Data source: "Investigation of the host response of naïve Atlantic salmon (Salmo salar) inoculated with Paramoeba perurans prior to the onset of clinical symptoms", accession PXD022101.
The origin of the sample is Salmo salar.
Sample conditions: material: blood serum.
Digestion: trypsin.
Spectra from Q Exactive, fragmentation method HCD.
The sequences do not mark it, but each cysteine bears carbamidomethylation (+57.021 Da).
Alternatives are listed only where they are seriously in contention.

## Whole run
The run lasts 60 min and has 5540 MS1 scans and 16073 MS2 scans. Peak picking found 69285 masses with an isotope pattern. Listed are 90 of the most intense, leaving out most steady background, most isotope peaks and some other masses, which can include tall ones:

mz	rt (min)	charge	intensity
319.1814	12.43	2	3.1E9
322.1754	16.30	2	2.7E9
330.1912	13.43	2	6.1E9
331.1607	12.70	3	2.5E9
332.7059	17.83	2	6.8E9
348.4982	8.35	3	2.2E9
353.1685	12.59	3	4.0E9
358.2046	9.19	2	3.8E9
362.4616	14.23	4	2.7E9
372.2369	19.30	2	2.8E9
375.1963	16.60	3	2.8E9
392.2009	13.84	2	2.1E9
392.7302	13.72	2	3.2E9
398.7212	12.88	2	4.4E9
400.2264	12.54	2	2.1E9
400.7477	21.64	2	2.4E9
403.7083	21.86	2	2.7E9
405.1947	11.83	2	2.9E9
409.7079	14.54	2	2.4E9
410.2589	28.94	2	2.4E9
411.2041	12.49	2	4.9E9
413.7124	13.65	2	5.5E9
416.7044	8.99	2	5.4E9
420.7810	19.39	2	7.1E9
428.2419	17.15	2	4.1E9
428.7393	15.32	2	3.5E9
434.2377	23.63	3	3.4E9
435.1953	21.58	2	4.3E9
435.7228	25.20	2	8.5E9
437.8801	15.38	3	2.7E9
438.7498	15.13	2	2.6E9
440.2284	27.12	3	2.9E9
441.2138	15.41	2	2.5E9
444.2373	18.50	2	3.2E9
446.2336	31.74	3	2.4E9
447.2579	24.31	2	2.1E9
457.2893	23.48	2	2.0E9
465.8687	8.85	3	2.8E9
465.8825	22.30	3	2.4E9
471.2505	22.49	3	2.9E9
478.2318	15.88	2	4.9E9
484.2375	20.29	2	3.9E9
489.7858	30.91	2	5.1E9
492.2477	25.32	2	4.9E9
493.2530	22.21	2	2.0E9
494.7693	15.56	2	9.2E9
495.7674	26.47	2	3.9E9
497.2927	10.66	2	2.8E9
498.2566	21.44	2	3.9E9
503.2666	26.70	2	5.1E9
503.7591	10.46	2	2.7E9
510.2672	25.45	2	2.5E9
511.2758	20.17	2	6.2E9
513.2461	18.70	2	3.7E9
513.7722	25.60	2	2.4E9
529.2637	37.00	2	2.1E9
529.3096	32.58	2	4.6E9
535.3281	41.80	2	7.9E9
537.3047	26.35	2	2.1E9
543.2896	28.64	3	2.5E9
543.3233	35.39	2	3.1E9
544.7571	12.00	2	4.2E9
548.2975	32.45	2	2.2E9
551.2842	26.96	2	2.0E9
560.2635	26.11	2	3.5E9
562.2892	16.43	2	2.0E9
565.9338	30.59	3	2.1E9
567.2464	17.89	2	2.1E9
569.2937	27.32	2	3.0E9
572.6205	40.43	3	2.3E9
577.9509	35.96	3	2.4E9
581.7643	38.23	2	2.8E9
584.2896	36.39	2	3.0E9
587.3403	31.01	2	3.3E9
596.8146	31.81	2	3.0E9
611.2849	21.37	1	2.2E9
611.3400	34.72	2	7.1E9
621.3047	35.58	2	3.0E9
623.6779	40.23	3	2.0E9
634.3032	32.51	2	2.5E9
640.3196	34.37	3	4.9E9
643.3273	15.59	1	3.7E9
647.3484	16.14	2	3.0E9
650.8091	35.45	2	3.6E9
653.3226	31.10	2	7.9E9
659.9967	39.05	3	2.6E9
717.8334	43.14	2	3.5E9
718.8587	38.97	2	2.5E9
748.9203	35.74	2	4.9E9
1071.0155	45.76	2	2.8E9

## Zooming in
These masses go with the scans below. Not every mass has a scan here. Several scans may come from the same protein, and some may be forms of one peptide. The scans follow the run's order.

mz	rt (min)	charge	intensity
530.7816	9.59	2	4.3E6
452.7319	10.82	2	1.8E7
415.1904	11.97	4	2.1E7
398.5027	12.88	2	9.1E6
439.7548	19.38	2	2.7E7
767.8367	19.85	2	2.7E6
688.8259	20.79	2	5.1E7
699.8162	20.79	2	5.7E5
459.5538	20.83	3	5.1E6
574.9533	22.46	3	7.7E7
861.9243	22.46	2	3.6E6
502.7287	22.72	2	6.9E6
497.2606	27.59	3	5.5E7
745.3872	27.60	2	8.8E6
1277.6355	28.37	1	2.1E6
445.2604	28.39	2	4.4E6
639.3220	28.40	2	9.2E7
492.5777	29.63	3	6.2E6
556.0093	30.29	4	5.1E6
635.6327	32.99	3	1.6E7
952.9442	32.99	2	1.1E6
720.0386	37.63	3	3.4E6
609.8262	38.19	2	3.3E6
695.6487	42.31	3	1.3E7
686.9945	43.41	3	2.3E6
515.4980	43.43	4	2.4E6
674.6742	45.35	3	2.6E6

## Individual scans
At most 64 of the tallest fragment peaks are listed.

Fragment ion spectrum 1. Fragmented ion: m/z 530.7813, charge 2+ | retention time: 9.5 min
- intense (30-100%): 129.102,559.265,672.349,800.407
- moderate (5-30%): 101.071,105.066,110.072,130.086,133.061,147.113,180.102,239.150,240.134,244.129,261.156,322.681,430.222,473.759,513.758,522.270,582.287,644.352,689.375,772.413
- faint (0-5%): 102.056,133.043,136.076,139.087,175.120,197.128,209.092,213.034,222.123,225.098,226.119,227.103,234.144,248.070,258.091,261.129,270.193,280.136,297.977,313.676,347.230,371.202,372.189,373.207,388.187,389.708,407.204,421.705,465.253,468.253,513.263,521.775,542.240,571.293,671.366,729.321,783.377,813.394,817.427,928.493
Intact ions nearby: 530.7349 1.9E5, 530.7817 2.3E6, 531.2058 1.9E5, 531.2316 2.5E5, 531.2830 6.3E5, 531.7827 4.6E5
Top candidate: RICEIQKN
Confidence in the match: very high
Close rivals: none close
Protein: Lactose-binding lectin l-2 (AJL2, Q800Z5)
Ions assigned: imm. Q 101.07; imm. E 102.06; imm. C(cam) 133.04; y1 133.06; y2-NH3 244.13; y2 261.16; b2 270.19; b4++ 280.14; y3-H2O 371.20; y3-NH3 372.19; b3 430.22; parent-H2O++ 521.78; parent-NH3++ 522.27; b4-NH3 542.24; b4 559.27; a5 644.35; b5 672.35; a6 772.41; b6-NH3 783.38; b6 800.41

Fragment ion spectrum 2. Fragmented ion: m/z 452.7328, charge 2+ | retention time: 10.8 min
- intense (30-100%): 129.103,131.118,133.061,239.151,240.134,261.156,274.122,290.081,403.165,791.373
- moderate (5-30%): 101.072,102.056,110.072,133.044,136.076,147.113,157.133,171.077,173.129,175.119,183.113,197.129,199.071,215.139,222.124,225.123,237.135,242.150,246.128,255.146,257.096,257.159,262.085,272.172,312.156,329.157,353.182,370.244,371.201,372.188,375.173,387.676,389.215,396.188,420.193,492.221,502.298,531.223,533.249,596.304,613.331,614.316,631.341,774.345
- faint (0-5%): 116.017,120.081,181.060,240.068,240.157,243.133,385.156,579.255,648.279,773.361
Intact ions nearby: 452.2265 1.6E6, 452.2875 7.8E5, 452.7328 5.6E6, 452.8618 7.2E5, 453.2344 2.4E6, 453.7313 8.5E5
Relative to scan 1, this peptide measures about 156.10 Da lighter. Recurring here: scan 1's y1 and y2. Moved by the same mass: scan 1's b3 to 274.12 (b2 here), b4 to 403.17 (b3 here).
Top candidate: ICEIQKN
Confidence in the match: very high
Close rivals: none close
Protein: Lactose-binding lectin l-2 (AJL2, Q800Z5)
Ions assigned: imm. Q 101.07; imm. E 102.06; imm. C(cam) 133.04; y1 133.06; a2 246.13; y2 261.16; b2 274.12; internal IQK 370.24; y3-H2O 371.20; y3-NH3 372.19; a3 375.17; b3-H2O 385.16; y6-NH3++ 387.68; y3 389.22; y6++ 396.19; b3 403.17; y4 502.30; internal CEIQ 531.22; y5-H2O 613.33; y5-NH3 614.32; y5 631.34; y6-H2O 773.36; y6-NH3 774.35; y6 791.37

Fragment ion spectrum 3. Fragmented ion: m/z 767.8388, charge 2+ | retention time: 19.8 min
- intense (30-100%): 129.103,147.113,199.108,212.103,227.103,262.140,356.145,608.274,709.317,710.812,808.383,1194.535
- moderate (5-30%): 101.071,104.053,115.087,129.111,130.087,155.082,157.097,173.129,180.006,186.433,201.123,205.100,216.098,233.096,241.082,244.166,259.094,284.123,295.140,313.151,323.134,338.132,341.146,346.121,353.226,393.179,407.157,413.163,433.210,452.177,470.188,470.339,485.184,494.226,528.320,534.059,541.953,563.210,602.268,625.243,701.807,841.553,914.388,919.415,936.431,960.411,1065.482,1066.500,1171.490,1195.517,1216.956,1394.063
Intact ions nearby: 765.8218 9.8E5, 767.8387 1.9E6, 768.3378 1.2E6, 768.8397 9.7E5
Top candidate: GGPEEEQVTNTMDK
Confidence in the match: very high
Close rivals: none close
Protein: Transaldolase (LOC106587773, A0ABM3E089)
Ions assigned: imm. Q 101.07; imm. M 104.05; y1-H2O 129.10; y1-NH3 130.09; y1 147.11; internal GP 155.08; internal VT-CO 173.13; internal PE-CO 199.11; internal VT 201.12; internal TM-CO 205.10; b3 212.10; internal TN 216.10; internal PE 227.10; internal TM 233.10; internal EE-H2O 241.08; internal EE 259.09; y2 262.14; internal GPE 284.12; a4 313.15; b4-H2O 323.13; internal PEE-H2O 338.13; b4 341.15; internal PEE 356.15; y3 393.18; internal GPEE 413.16; b5-H2O 452.18; b5 470.19; internal PEEE 485.18; y4 494.23; y5 608.27; y12-H2O++ 701.81; y6 709.32; y12++ 710.81; y7 808.38; y8-NH3 919.42; y8 936.43; y9 1065.48; y10 1194.54

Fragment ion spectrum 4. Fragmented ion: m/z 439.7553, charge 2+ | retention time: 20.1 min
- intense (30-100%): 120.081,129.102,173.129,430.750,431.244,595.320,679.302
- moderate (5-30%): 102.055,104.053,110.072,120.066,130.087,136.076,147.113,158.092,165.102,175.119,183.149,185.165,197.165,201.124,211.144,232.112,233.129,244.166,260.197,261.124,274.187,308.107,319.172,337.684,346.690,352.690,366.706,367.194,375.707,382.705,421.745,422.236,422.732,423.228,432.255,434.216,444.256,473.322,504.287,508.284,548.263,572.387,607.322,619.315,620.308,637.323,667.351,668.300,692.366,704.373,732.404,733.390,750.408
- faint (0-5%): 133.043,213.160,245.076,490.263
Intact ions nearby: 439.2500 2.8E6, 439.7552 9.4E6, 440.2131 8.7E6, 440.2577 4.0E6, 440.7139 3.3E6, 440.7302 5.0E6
Top candidate: KLETM(+15.99)IK
Confidence in the match: very high
Close rivals: none close
Protein: Transaldolase (LOC106587773, A0ABM3E089)
Ions assigned: imm. E 102.06; imm. M 104.05; y1-H2O 129.10; y1-NH3 130.09; y1 147.11; y2 260.20; b6++ 366.71; y6-NH3++ 367.19; y6++ 375.71; parent-H2O++ 430.75; parent-NH3++ 431.24; y4 508.28; b5 619.32; y5 637.32; b6 732.40; y6 750.41

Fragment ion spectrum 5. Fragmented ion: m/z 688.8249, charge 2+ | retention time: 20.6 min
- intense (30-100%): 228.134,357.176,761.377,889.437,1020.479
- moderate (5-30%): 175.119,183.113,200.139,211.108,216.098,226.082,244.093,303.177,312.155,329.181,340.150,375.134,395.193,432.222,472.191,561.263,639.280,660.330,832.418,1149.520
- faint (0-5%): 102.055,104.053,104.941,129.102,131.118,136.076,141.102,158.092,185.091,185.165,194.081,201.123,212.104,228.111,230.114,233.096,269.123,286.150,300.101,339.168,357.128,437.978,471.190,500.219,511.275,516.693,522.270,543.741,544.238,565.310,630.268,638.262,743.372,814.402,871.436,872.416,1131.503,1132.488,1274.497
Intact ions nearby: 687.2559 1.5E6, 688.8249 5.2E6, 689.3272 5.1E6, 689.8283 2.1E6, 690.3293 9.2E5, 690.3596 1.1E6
Top candidate: LNEMGATVEEQR
Confidence in the match: very high
Close rivals: none close
Protein: Heavy metal-binding protein HIP isoform X1 (LOC123743801, A0ABM3F4X4)
Ions assigned: imm. E 102.06; imm. M 104.05; y1-NH3 158.09; y1 175.12; internal TV-H2O 183.11; a2 200.14; internal TV 201.12; b2-NH3 211.11; internal GAT-H2O 212.10; internal NE-CO 216.10; internal NE-H2O 226.08; b2 228.13; internal GAT 230.11; internal NE 244.09; y2-NH3 286.15; y2 303.18; a3 329.18; b3-H2O 339.17; b3-NH3 340.15; b3 357.18; internal NEM 375.13; y3 432.22; b4-NH3 471.19; y4-NH3 544.24; y4 561.26; y5 660.33; y6-H2O 743.37; y6 761.38; y7-H2O 814.40; y7 832.42; y8-NH3 872.42; y8 889.44; y9 1020.48; y10-H2O 1131.50; y10-NH3 1132.49; y10 1149.52

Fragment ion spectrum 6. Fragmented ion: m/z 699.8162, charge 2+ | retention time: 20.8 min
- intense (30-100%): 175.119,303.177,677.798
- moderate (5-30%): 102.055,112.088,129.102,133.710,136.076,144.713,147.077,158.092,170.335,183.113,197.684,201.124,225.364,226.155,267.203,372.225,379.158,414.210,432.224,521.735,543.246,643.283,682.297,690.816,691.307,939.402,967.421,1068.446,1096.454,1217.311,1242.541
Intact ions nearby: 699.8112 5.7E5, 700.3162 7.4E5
Top candidate: no confident match

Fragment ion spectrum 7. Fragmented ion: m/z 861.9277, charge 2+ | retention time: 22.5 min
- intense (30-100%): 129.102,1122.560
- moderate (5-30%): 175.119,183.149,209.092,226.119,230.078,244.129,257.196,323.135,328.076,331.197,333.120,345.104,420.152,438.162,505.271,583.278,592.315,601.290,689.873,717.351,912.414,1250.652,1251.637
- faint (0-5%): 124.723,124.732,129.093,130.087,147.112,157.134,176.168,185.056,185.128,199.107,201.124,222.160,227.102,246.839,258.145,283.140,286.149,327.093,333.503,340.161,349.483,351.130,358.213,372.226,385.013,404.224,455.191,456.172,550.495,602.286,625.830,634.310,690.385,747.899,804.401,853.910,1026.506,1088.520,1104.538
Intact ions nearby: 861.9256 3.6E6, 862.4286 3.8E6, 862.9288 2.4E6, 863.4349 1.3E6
Top candidate: DNDKKPIFMETTQR
Confidence in the match: very high
Close rivals: none close
Protein: Heavy metal-binding protein HIP isoform X1 (LOC123743801, A0ABM3F4X4)
Ions assigned: y1 175.12; b2 230.08; y2-NH3 286.15; b3-H2O 327.09; b3-NH3 328.08; b3 345.10; internal PIF 358.21; internal DKK 372.23; y3 404.22; b4-H2O 455.19; b4-NH3 456.17; y4 505.27; b5-H2O 583.28; b5 601.29; y10++ 625.83; y5 634.31; y11++ 689.87; y13++ 804.40; y7 912.41; y9-H2O 1104.54; y9 1122.56; y10 1250.65

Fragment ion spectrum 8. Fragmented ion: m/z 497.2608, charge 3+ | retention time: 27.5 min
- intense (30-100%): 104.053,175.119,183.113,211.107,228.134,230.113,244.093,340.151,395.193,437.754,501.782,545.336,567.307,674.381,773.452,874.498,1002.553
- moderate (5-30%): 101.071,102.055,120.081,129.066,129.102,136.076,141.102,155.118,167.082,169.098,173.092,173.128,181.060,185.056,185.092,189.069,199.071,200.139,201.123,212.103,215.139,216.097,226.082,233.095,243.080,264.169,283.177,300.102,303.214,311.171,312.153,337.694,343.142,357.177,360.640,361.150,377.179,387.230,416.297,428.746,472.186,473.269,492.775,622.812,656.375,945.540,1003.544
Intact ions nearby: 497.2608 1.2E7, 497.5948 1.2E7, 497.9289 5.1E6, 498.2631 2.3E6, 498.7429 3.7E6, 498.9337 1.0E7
Top candidate: LNEMGATVEELKR
Confidence in the match: very high
Close rivals: none close
Protein: Heavy metal-binding protein HIP isoform X1 (LOC123743801, A0ABM3F4X4)
Ions assigned: internal GA-CO 101.07; imm. E 102.06; imm. M 104.05; internal GA 129.07; internal AT 173.09; internal TV-CO 173.13; y1 175.12; internal TV-H2O 183.11; internal MG 189.07; a2 200.14; internal TV 201.12; b2-NH3 211.11; internal GAT-H2O 212.10; internal NE-CO 216.10; internal NE-H2O 226.08; b2 228.13; internal GAT 230.11; internal NE 244.09; y4-H2O++ 264.17; y2 303.21; y5++ 337.69; b3-NH3 340.15; b3 357.18; y6++ 387.23; y3 416.30; y7-H2O++ 428.75; y7++ 437.75; y8++ 473.27; y9-H2O++ 492.78; y9++ 501.78; y4 545.34; y10++ 567.31; y11-H2O++ 622.81; y5-H2O 656.38; y5 674.38; y6 773.45; y7 874.50; y8 945.54; y9 1002.55

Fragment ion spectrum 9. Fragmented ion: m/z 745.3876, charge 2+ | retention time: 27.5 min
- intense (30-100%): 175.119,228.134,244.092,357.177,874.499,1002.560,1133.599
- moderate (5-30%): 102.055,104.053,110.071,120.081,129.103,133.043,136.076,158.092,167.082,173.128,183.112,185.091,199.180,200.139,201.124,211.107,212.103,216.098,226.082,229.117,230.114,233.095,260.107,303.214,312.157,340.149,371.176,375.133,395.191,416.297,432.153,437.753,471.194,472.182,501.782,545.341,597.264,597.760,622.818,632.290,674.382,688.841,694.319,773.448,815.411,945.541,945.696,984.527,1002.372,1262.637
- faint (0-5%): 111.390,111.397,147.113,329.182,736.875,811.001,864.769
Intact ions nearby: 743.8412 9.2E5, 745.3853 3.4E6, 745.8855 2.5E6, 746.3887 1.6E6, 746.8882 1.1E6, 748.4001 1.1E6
Same neutral mass as scan 8, in a different charge state and at about the same time. The peaks in common include that scan's y4, y5, y6, y7, y7++, y8, y9 and y9++.
Top candidate: LNEMGATVEELKR
Confidence in the match: very high
Close rivals: none close
Protein: Heavy metal-binding protein HIP isoform X1 (LOC123743801, A0ABM3F4X4)
Ions assigned: imm. E 102.06; imm. M 104.05; y1-NH3 158.09; internal TV-CO 173.13; y1 175.12; internal TV-H2O 183.11; a2 200.14; internal TV 201.12; b2-NH3 211.11; internal GAT-H2O 212.10; internal NE-CO 216.10; internal NE-H2O 226.08; b2 228.13; internal VE 229.12; internal GAT 230.11; internal NE 244.09; internal MGA 260.11; y2 303.21; a3 329.18; b3-NH3 340.15; b3 357.18; internal NEM 375.13; y3 416.30; internal NEMG 432.15; y7++ 437.75; b4-NH3 471.19; y9++ 501.78; y4 545.34; y11-H2O++ 622.82; y5 674.38; y12++ 688.84; parent-NH3++ 736.88; y6 773.45; y7 874.50; y8 945.54; y9 1002.56; y10 1133.60; y11 1262.64

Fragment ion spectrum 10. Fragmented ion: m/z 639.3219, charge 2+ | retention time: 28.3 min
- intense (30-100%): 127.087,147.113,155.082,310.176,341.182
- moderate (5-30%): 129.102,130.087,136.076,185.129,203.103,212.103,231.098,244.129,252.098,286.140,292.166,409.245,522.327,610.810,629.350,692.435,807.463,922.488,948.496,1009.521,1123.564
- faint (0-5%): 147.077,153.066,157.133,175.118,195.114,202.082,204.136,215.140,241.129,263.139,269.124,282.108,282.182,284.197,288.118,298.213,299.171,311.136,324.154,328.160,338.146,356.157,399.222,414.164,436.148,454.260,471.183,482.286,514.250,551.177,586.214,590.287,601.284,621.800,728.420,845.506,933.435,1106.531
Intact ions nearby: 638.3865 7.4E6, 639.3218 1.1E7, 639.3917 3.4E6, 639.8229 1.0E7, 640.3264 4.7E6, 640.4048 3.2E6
Top candidate: GPNSDDGILVYK
Confidence in the match: very high
Close rivals: none close
Protein: Heavy metal-binding protein HIP isoform X1 (LOC123743801, A0ABM3F4X4)
Ions assigned: a2 127.09; y1-H2O 129.10; y1-NH3 130.09; imm. Y 136.08; y1 147.11; b2 155.08; internal NS 202.08; internal PN 212.10; a3 241.13; b3-NH3 252.10; internal VY 263.14; b3 269.12; internal GIL 284.20; internal DGI 286.14; y2-H2O 292.17; y2 310.18; a4 328.16; b4-H2O 338.15; b4 356.16; internal DGIL 399.22; y3 409.25; internal PNSD 414.16; b5 471.18; y4 522.33; b6 586.21; y11++ 610.81; y6 692.44; y7 807.46; y8 922.49; y9 1009.52; y10-NH3 1106.53; y10 1123.56

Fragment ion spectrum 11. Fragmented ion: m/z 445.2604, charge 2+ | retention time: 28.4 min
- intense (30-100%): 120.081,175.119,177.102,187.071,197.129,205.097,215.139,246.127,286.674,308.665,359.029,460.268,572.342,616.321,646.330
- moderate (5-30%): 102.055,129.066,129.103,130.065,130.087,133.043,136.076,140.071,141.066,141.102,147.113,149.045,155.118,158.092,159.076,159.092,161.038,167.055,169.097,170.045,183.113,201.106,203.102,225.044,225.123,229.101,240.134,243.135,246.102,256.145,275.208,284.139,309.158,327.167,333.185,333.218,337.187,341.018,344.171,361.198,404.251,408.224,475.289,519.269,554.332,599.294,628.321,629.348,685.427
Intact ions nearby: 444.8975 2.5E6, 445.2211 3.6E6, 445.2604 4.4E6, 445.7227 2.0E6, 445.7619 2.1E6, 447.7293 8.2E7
Top candidate: GFLPAASVK
Confidence in the match: very high
Close rivals: none close
Protein: a variant or close relative of Betaine--homocysteine S-methyltransferase 1 (bhmt, B5DGE7)
Ions assigned: imm. F 120.08; y1-H2O 129.10; y1-NH3 130.09; y1 147.11; a2 177.10; b2 205.10; internal PAA 240.13; y6++ 286.67; internal PAAS 327.17; y3 333.22; y4 404.25; y5 475.29; y6-H2O 554.33; y6 572.34; y7 685.43

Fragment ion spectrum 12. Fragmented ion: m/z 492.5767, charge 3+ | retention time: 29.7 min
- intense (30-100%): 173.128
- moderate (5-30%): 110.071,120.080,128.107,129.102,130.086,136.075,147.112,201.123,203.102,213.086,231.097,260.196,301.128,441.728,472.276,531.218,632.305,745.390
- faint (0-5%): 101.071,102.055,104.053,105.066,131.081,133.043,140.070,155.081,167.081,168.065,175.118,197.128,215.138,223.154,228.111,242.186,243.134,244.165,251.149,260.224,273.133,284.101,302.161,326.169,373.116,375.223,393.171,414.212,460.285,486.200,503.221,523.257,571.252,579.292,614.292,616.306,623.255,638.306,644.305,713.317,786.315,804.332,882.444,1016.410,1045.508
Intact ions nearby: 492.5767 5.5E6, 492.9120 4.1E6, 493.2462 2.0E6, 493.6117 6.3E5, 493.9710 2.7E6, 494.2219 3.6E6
Top candidate: SLTEYHICPDLK
Confidence in the match: low
Close rivals: SITEYHICPDLK, low
Leucine and isoleucine cannot be told apart here.
Protein: Phosphoglucomutase-1 (pgm1, B5DG72)
Ions assigned (top candidate): imm. E 102.06; imm. H 110.07; y1-H2O 129.10; y1-NH3 130.09; imm. C(cam) 133.04; imm. Y 136.08; y1 147.11; a2 173.13; internal LT-H2O 197.13; b2 201.12; internal TE-CO 203.10; internal PD 213.09; internal LT 215.14; internal HI-CO 223.15; internal TE 231.10; y2-H2O 242.19; internal HI 251.15; y2 260.20; internal YH-CO 273.13; internal YH 301.13; internal PDL 326.17; internal CPD 373.12; y3 375.22; internal YHI 414.21; y7++ 441.73; y4 472.28; internal ICPD 486.20; y8++ 523.26; internal TEYH 531.22; y5-H2O 614.29; y5 632.31; y10++ 638.31; b6-H2O 713.32; y6 745.39; y7 882.44; y8 1045.51

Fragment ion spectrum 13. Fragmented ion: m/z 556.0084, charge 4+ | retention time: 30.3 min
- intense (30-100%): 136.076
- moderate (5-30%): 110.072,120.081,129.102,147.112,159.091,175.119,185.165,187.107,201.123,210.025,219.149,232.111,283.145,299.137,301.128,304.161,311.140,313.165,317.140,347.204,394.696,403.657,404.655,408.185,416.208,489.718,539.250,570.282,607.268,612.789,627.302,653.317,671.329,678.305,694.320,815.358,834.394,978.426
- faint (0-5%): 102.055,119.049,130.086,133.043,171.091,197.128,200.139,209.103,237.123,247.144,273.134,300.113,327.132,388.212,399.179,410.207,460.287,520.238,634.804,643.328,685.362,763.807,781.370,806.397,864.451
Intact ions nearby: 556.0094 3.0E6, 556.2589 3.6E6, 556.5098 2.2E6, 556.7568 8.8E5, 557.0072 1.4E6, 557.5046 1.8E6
Top candidate: CRVPGTYYFVYHASSEER
Confidence in the match: very high
Close rivals: none close
Protein: Complement C1q subcomponent subunit C (c1qc, A0ABM3CI90)
Ions assigned: imm. E 102.06; imm. H 110.07; imm. F 120.08; a1 133.04; imm. Y 136.08; y1 175.12; internal VP 197.13; internal HA 209.10; internal FV-CO 219.15; internal FV 247.14; internal YH-CO 273.13; internal YF-CO 283.15; internal YY-CO 299.14; b2-NH3 300.11; internal YH 301.13; y2 304.16; internal YF 311.14; b2 317.14; internal YY 327.13; a3 388.21; b3-NH3 399.18; y7++ 408.19; internal YFV 410.21; b3 416.21; y8++ 489.72; y4 520.24; y9++ 539.25; b5 570.28; y5 607.27; y10++ 612.79; b6-H2O 653.32; b6 671.33; y6 678.31; y11++ 694.32; a7 806.40; y7 815.36; b7 834.39; y8 978.43

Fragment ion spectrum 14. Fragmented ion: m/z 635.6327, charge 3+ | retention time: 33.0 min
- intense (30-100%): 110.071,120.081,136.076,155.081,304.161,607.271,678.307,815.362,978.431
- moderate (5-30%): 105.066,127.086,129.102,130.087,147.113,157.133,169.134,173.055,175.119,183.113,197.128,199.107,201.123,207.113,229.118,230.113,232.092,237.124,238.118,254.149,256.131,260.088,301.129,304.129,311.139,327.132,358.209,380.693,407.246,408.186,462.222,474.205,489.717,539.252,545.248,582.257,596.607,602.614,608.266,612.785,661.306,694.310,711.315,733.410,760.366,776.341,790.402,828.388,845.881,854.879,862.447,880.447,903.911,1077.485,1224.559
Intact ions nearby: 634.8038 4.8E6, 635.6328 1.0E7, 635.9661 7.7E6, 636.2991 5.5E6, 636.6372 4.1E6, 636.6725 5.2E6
Against scan 13, this peptide measures about 316.13 Da lighter. Shared peaks include scan 13's y6, y7, y7++, y8, y8++, y9++, y10++ and y11++. Shifted by that mass: scan 13's b5 to 254.15 (b3 here).
Top candidate: VPGTYYFVYHASSEER
Confidence in the match: very high
Close rivals: none close
Protein: Complement C1q subcomponent subunit C (c1qc, A0ABM3CI90)
Ions assigned: imm. H 110.07; imm. F 120.08; internal PG-CO 127.09; imm. Y 136.08; internal PG 155.08; a2 169.13; y1 175.12; b2 197.13; internal PGT-H2O 238.12; b3 254.15; internal PGT 256.13; internal YH 301.13; y2 304.16; internal YF 311.14; internal YY 327.13; y7++ 408.19; internal YYF 474.21; y8++ 489.72; y9++ 539.25; internal PGTYY 582.26; y5 607.27; y10++ 612.79; y6 678.31; y11++ 694.31; y7 815.36; b7 828.39; y14-H2O++ 845.88; y14++ 854.88; y8 978.43; y9 1077.49; y10 1224.56

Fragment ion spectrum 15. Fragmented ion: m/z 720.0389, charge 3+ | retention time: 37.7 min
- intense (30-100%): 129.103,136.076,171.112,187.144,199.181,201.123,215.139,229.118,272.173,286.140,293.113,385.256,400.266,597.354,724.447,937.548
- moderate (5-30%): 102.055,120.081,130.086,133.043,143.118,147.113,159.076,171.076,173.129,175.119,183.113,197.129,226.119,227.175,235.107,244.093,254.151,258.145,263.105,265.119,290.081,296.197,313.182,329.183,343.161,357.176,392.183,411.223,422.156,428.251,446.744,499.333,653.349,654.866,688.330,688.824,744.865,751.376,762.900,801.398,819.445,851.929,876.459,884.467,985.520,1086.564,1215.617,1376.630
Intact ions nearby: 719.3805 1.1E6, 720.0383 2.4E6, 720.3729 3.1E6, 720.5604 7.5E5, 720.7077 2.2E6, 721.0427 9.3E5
Top candidate: LGDAVTLICETTCPQVKPR
Confidence in the match: very high
Close rivals: none close
Protein: Uncharacterized protein isoform X1 (LOC106560505, A0ABM3CBG6)
Ions assigned: imm. E 102.06; imm. C(cam) 133.04; a2 143.12; b2 171.11; y1 175.12; internal GDA 244.09; a3 258.15; y2 272.17; b3 286.14; a4 329.18; internal GDAV 343.16; b4 357.18; y3 400.27; y4 499.33; y11++ 688.33; y6 724.45; y12++ 744.87; y13++ 801.40; y14++ 851.93; y7 884.47; y8 985.52; y9 1086.56; y10 1215.62

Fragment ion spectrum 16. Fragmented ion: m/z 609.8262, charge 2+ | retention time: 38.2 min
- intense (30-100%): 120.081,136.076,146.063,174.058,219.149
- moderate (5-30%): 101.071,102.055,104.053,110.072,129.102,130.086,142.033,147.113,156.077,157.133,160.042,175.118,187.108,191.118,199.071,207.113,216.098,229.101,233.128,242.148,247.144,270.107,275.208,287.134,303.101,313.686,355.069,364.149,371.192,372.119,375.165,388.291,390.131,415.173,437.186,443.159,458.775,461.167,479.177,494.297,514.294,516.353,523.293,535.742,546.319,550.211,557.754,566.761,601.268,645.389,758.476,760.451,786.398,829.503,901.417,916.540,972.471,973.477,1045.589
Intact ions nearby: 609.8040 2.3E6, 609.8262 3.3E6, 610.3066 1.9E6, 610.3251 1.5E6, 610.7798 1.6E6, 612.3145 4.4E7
Top candidate: (+42.01)-MESALEQLKK
Confidence in the match: very high
Close rivals: none close
Protein: Transaldolase (LOC106587773, A0ABM3E089)
Ions assigned: imm. Q 101.07; imm. E 102.06; imm. M 104.05; y1-H2O 129.10; y1-NH3 130.09; a1 146.06; y1 147.11; b1 174.06; y2 275.21; b2 303.10; internal LEQ 371.19; b3-H2O 372.12; y3 388.29; b3 390.13; b4-H2O 443.16; y8++ 458.78; b4 461.17; y9-H2O++ 514.29; y4 516.35; y9++ 523.29; y5 645.39; y6 758.48; y7 829.50; y8 916.54; y9 1045.59

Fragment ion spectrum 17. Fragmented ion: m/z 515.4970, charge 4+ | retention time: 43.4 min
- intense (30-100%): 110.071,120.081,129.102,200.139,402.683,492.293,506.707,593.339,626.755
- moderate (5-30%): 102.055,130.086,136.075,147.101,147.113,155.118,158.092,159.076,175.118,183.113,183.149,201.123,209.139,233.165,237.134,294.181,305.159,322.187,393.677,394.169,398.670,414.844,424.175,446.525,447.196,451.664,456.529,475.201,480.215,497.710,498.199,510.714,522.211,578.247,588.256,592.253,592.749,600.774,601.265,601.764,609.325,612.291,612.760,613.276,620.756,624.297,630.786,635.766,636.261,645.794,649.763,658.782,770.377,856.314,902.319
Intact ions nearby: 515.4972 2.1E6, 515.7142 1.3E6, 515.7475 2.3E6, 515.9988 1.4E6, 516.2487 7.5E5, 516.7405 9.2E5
Top candidate: HVFNNIGEAYSPVTGIFR with a calcium ion in place of two protons (+37.947 Da) (unlocalised)
Confidence in the match: high
Close rivals: none close
Protein: Heavy metal-binding protein HIP isoform X1 (LOC123743801, A0ABM3F4X4)
Ions assigned: imm. H 110.07; imm. F 120.08; imm. Y 136.08; y1-NH3 158.09; y1 175.12; a2 209.14; b2 237.13; y2-NH3 305.16; y2 322.19; b8++ 475.20; y4 492.29; b9++ 510.71; b10++ 592.25; b10++ 13C 592.75; y5 593.34; b5 612.29; b11-H2O++ 626.76; y11-NH3++ 630.79; b11++ 635.77

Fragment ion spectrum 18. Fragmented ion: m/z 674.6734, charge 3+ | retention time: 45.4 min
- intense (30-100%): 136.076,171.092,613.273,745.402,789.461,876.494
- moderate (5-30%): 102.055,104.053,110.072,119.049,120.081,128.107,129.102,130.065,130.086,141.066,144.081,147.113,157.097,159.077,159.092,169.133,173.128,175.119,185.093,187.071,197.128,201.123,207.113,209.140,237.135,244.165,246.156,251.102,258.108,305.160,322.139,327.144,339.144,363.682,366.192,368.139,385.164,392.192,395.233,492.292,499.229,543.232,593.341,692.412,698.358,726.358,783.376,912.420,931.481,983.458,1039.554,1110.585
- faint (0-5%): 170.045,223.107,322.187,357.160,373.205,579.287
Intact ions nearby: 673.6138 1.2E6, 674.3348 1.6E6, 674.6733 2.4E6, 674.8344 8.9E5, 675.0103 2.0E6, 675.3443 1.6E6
Relative to scan 17, the neutral mass is about 36.96 Da lighter. Recurring here: that scan's b2, y1, y2, y4 and y5.
Top candidate: HVFN(+0.98)NIGEAYSPVTGIFR
Confidence in the match: high
Close rivals: HVFNN(+0.98)IGEAYSPVTGIFR, very low
Localization is not certain.
Protein: Heavy metal-binding protein HIP isoform X1 (LOC123743801, A0ABM3F4X4)
Ions assigned (top candidate): imm. E 102.06; imm. H 110.07; imm. F 120.08; imm. Y 136.08; internal TG-H2O 141.07; internal SP-CO 157.10; internal TG 159.08; internal PV-CO 169.13; internal VT-CO 173.13; y1 175.12; internal SP 185.09; internal GE 187.07; internal PV 197.13; internal VT 201.12; a2 209.14; internal YS-CO 223.11; b2 237.14; internal YS 251.10; internal GEA 258.11; y2-NH3 305.16; internal AYS 322.14; y2 322.19; b6++ 363.68; b3-H2O 366.19; b7++ 392.19; y7++ 395.23; y4 492.29; b4 499.23; y5 593.34; b5 613.27; y6 692.41; a6 698.36; b6 726.36; b7 783.38; y7 789.46; y8 876.49; b8 912.42; b9 983.46; y9 1039.55; y10 1110.59

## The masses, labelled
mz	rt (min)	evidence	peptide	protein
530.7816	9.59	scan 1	RICEIQKN	AJL2
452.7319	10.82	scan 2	ICEIQKN	AJL2
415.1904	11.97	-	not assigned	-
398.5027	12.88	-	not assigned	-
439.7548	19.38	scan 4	KLETM(+15.99)IK	Transaldolase (A0ABM3E089)
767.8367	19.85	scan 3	GGPEEEQVTNTMDK	Transaldolase (A0ABM3E089)
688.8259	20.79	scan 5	LNEMGATVEEQR	Heavy metal-binding protein HIP isoform X1 (A0ABM3F4X4)
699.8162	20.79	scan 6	not assigned	-
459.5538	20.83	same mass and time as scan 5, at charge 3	LNEMGATVEEQR	Heavy metal-binding protein HIP isoform X1 (A0ABM3F4X4)
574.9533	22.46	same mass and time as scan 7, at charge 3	DNDKKPIFMETTQR	Heavy metal-binding protein HIP isoform X1 (A0ABM3F4X4)
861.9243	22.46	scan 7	DNDKKPIFMETTQR	Heavy metal-binding protein HIP isoform X1 (A0ABM3F4X4)
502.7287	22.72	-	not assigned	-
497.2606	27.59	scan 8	LNEMGATVEELKR	Heavy metal-binding protein HIP isoform X1 (A0ABM3F4X4)
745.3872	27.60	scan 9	LNEMGATVEELKR	Heavy metal-binding protein HIP isoform X1 (A0ABM3F4X4)
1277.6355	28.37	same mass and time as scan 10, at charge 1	GPNSDDGILVYK	Heavy metal-binding protein HIP isoform X1 (A0ABM3F4X4)
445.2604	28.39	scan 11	GFLPAASVK	a variant or close relative of bhmt
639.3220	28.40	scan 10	GPNSDDGILVYK	Heavy metal-binding protein HIP isoform X1 (A0ABM3F4X4)
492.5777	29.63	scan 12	SLTEYHICPDLK (I or L uncertain)	pgm1
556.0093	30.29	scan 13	CRVPGTYYFVYHASSEER	c1qc
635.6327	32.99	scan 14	VPGTYYFVYHASSEER	c1qc
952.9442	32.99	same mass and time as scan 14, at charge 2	VPGTYYFVYHASSEER	c1qc
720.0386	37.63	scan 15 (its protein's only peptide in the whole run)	LGDAVTLICETTCPQVKPR	Uncharacterized protein isoform X1 (A0ABM3CBG6) (rests on one peptide)
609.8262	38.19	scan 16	(+42.01)-MESALEQLKK	Transaldolase (A0ABM3E089)
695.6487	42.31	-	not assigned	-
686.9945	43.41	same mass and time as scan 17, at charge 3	HVFNNIGEAYSPVTGIFR with a calcium ion in place of two protons (+37.947 Da) (unlocalised)	Heavy metal-binding protein HIP isoform X1 (A0ABM3F4X4)
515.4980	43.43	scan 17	HVFNNIGEAYSPVTGIFR plus a calcium ion in place of two protons (+37.947 Da), site not determined	Heavy metal-binding protein HIP isoform X1 (A0ABM3F4X4)
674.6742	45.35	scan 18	HVFN(+0.98)NIGEAYSPVTGIFR (site uncertain)	Heavy metal-binding protein HIP isoform X1 (A0ABM3F4X4)

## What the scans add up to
- Scans 1 and 2: 2 peptides of Lactose-binding lectin l-2 (AJL2, Q800Z5). These scans cover residues 166-173 of its 173 residues.
- Scans 3, 4 and 16: 3 peptides of Transaldolase (LOC106587773, A0ABM3E089). These scans cover residues 12-21, 74-87 and 322-328 of its 338 residues.
- Scans 5, 7, 8, 9, 10, 17 and 18: 5 peptides of Heavy metal-binding protein HIP isoform X1 (LOC123743801, A0ABM3F4X4). These scans cover residues 25-38, 65-76, 121-133 and 152-181 of its 268 residues.
- Scans 13 and 14: 2 peptides of Complement C1q subcomponent subunit C (c1qc, A0ABM3CI90). These scans cover residues 155-172 of its 242 residues.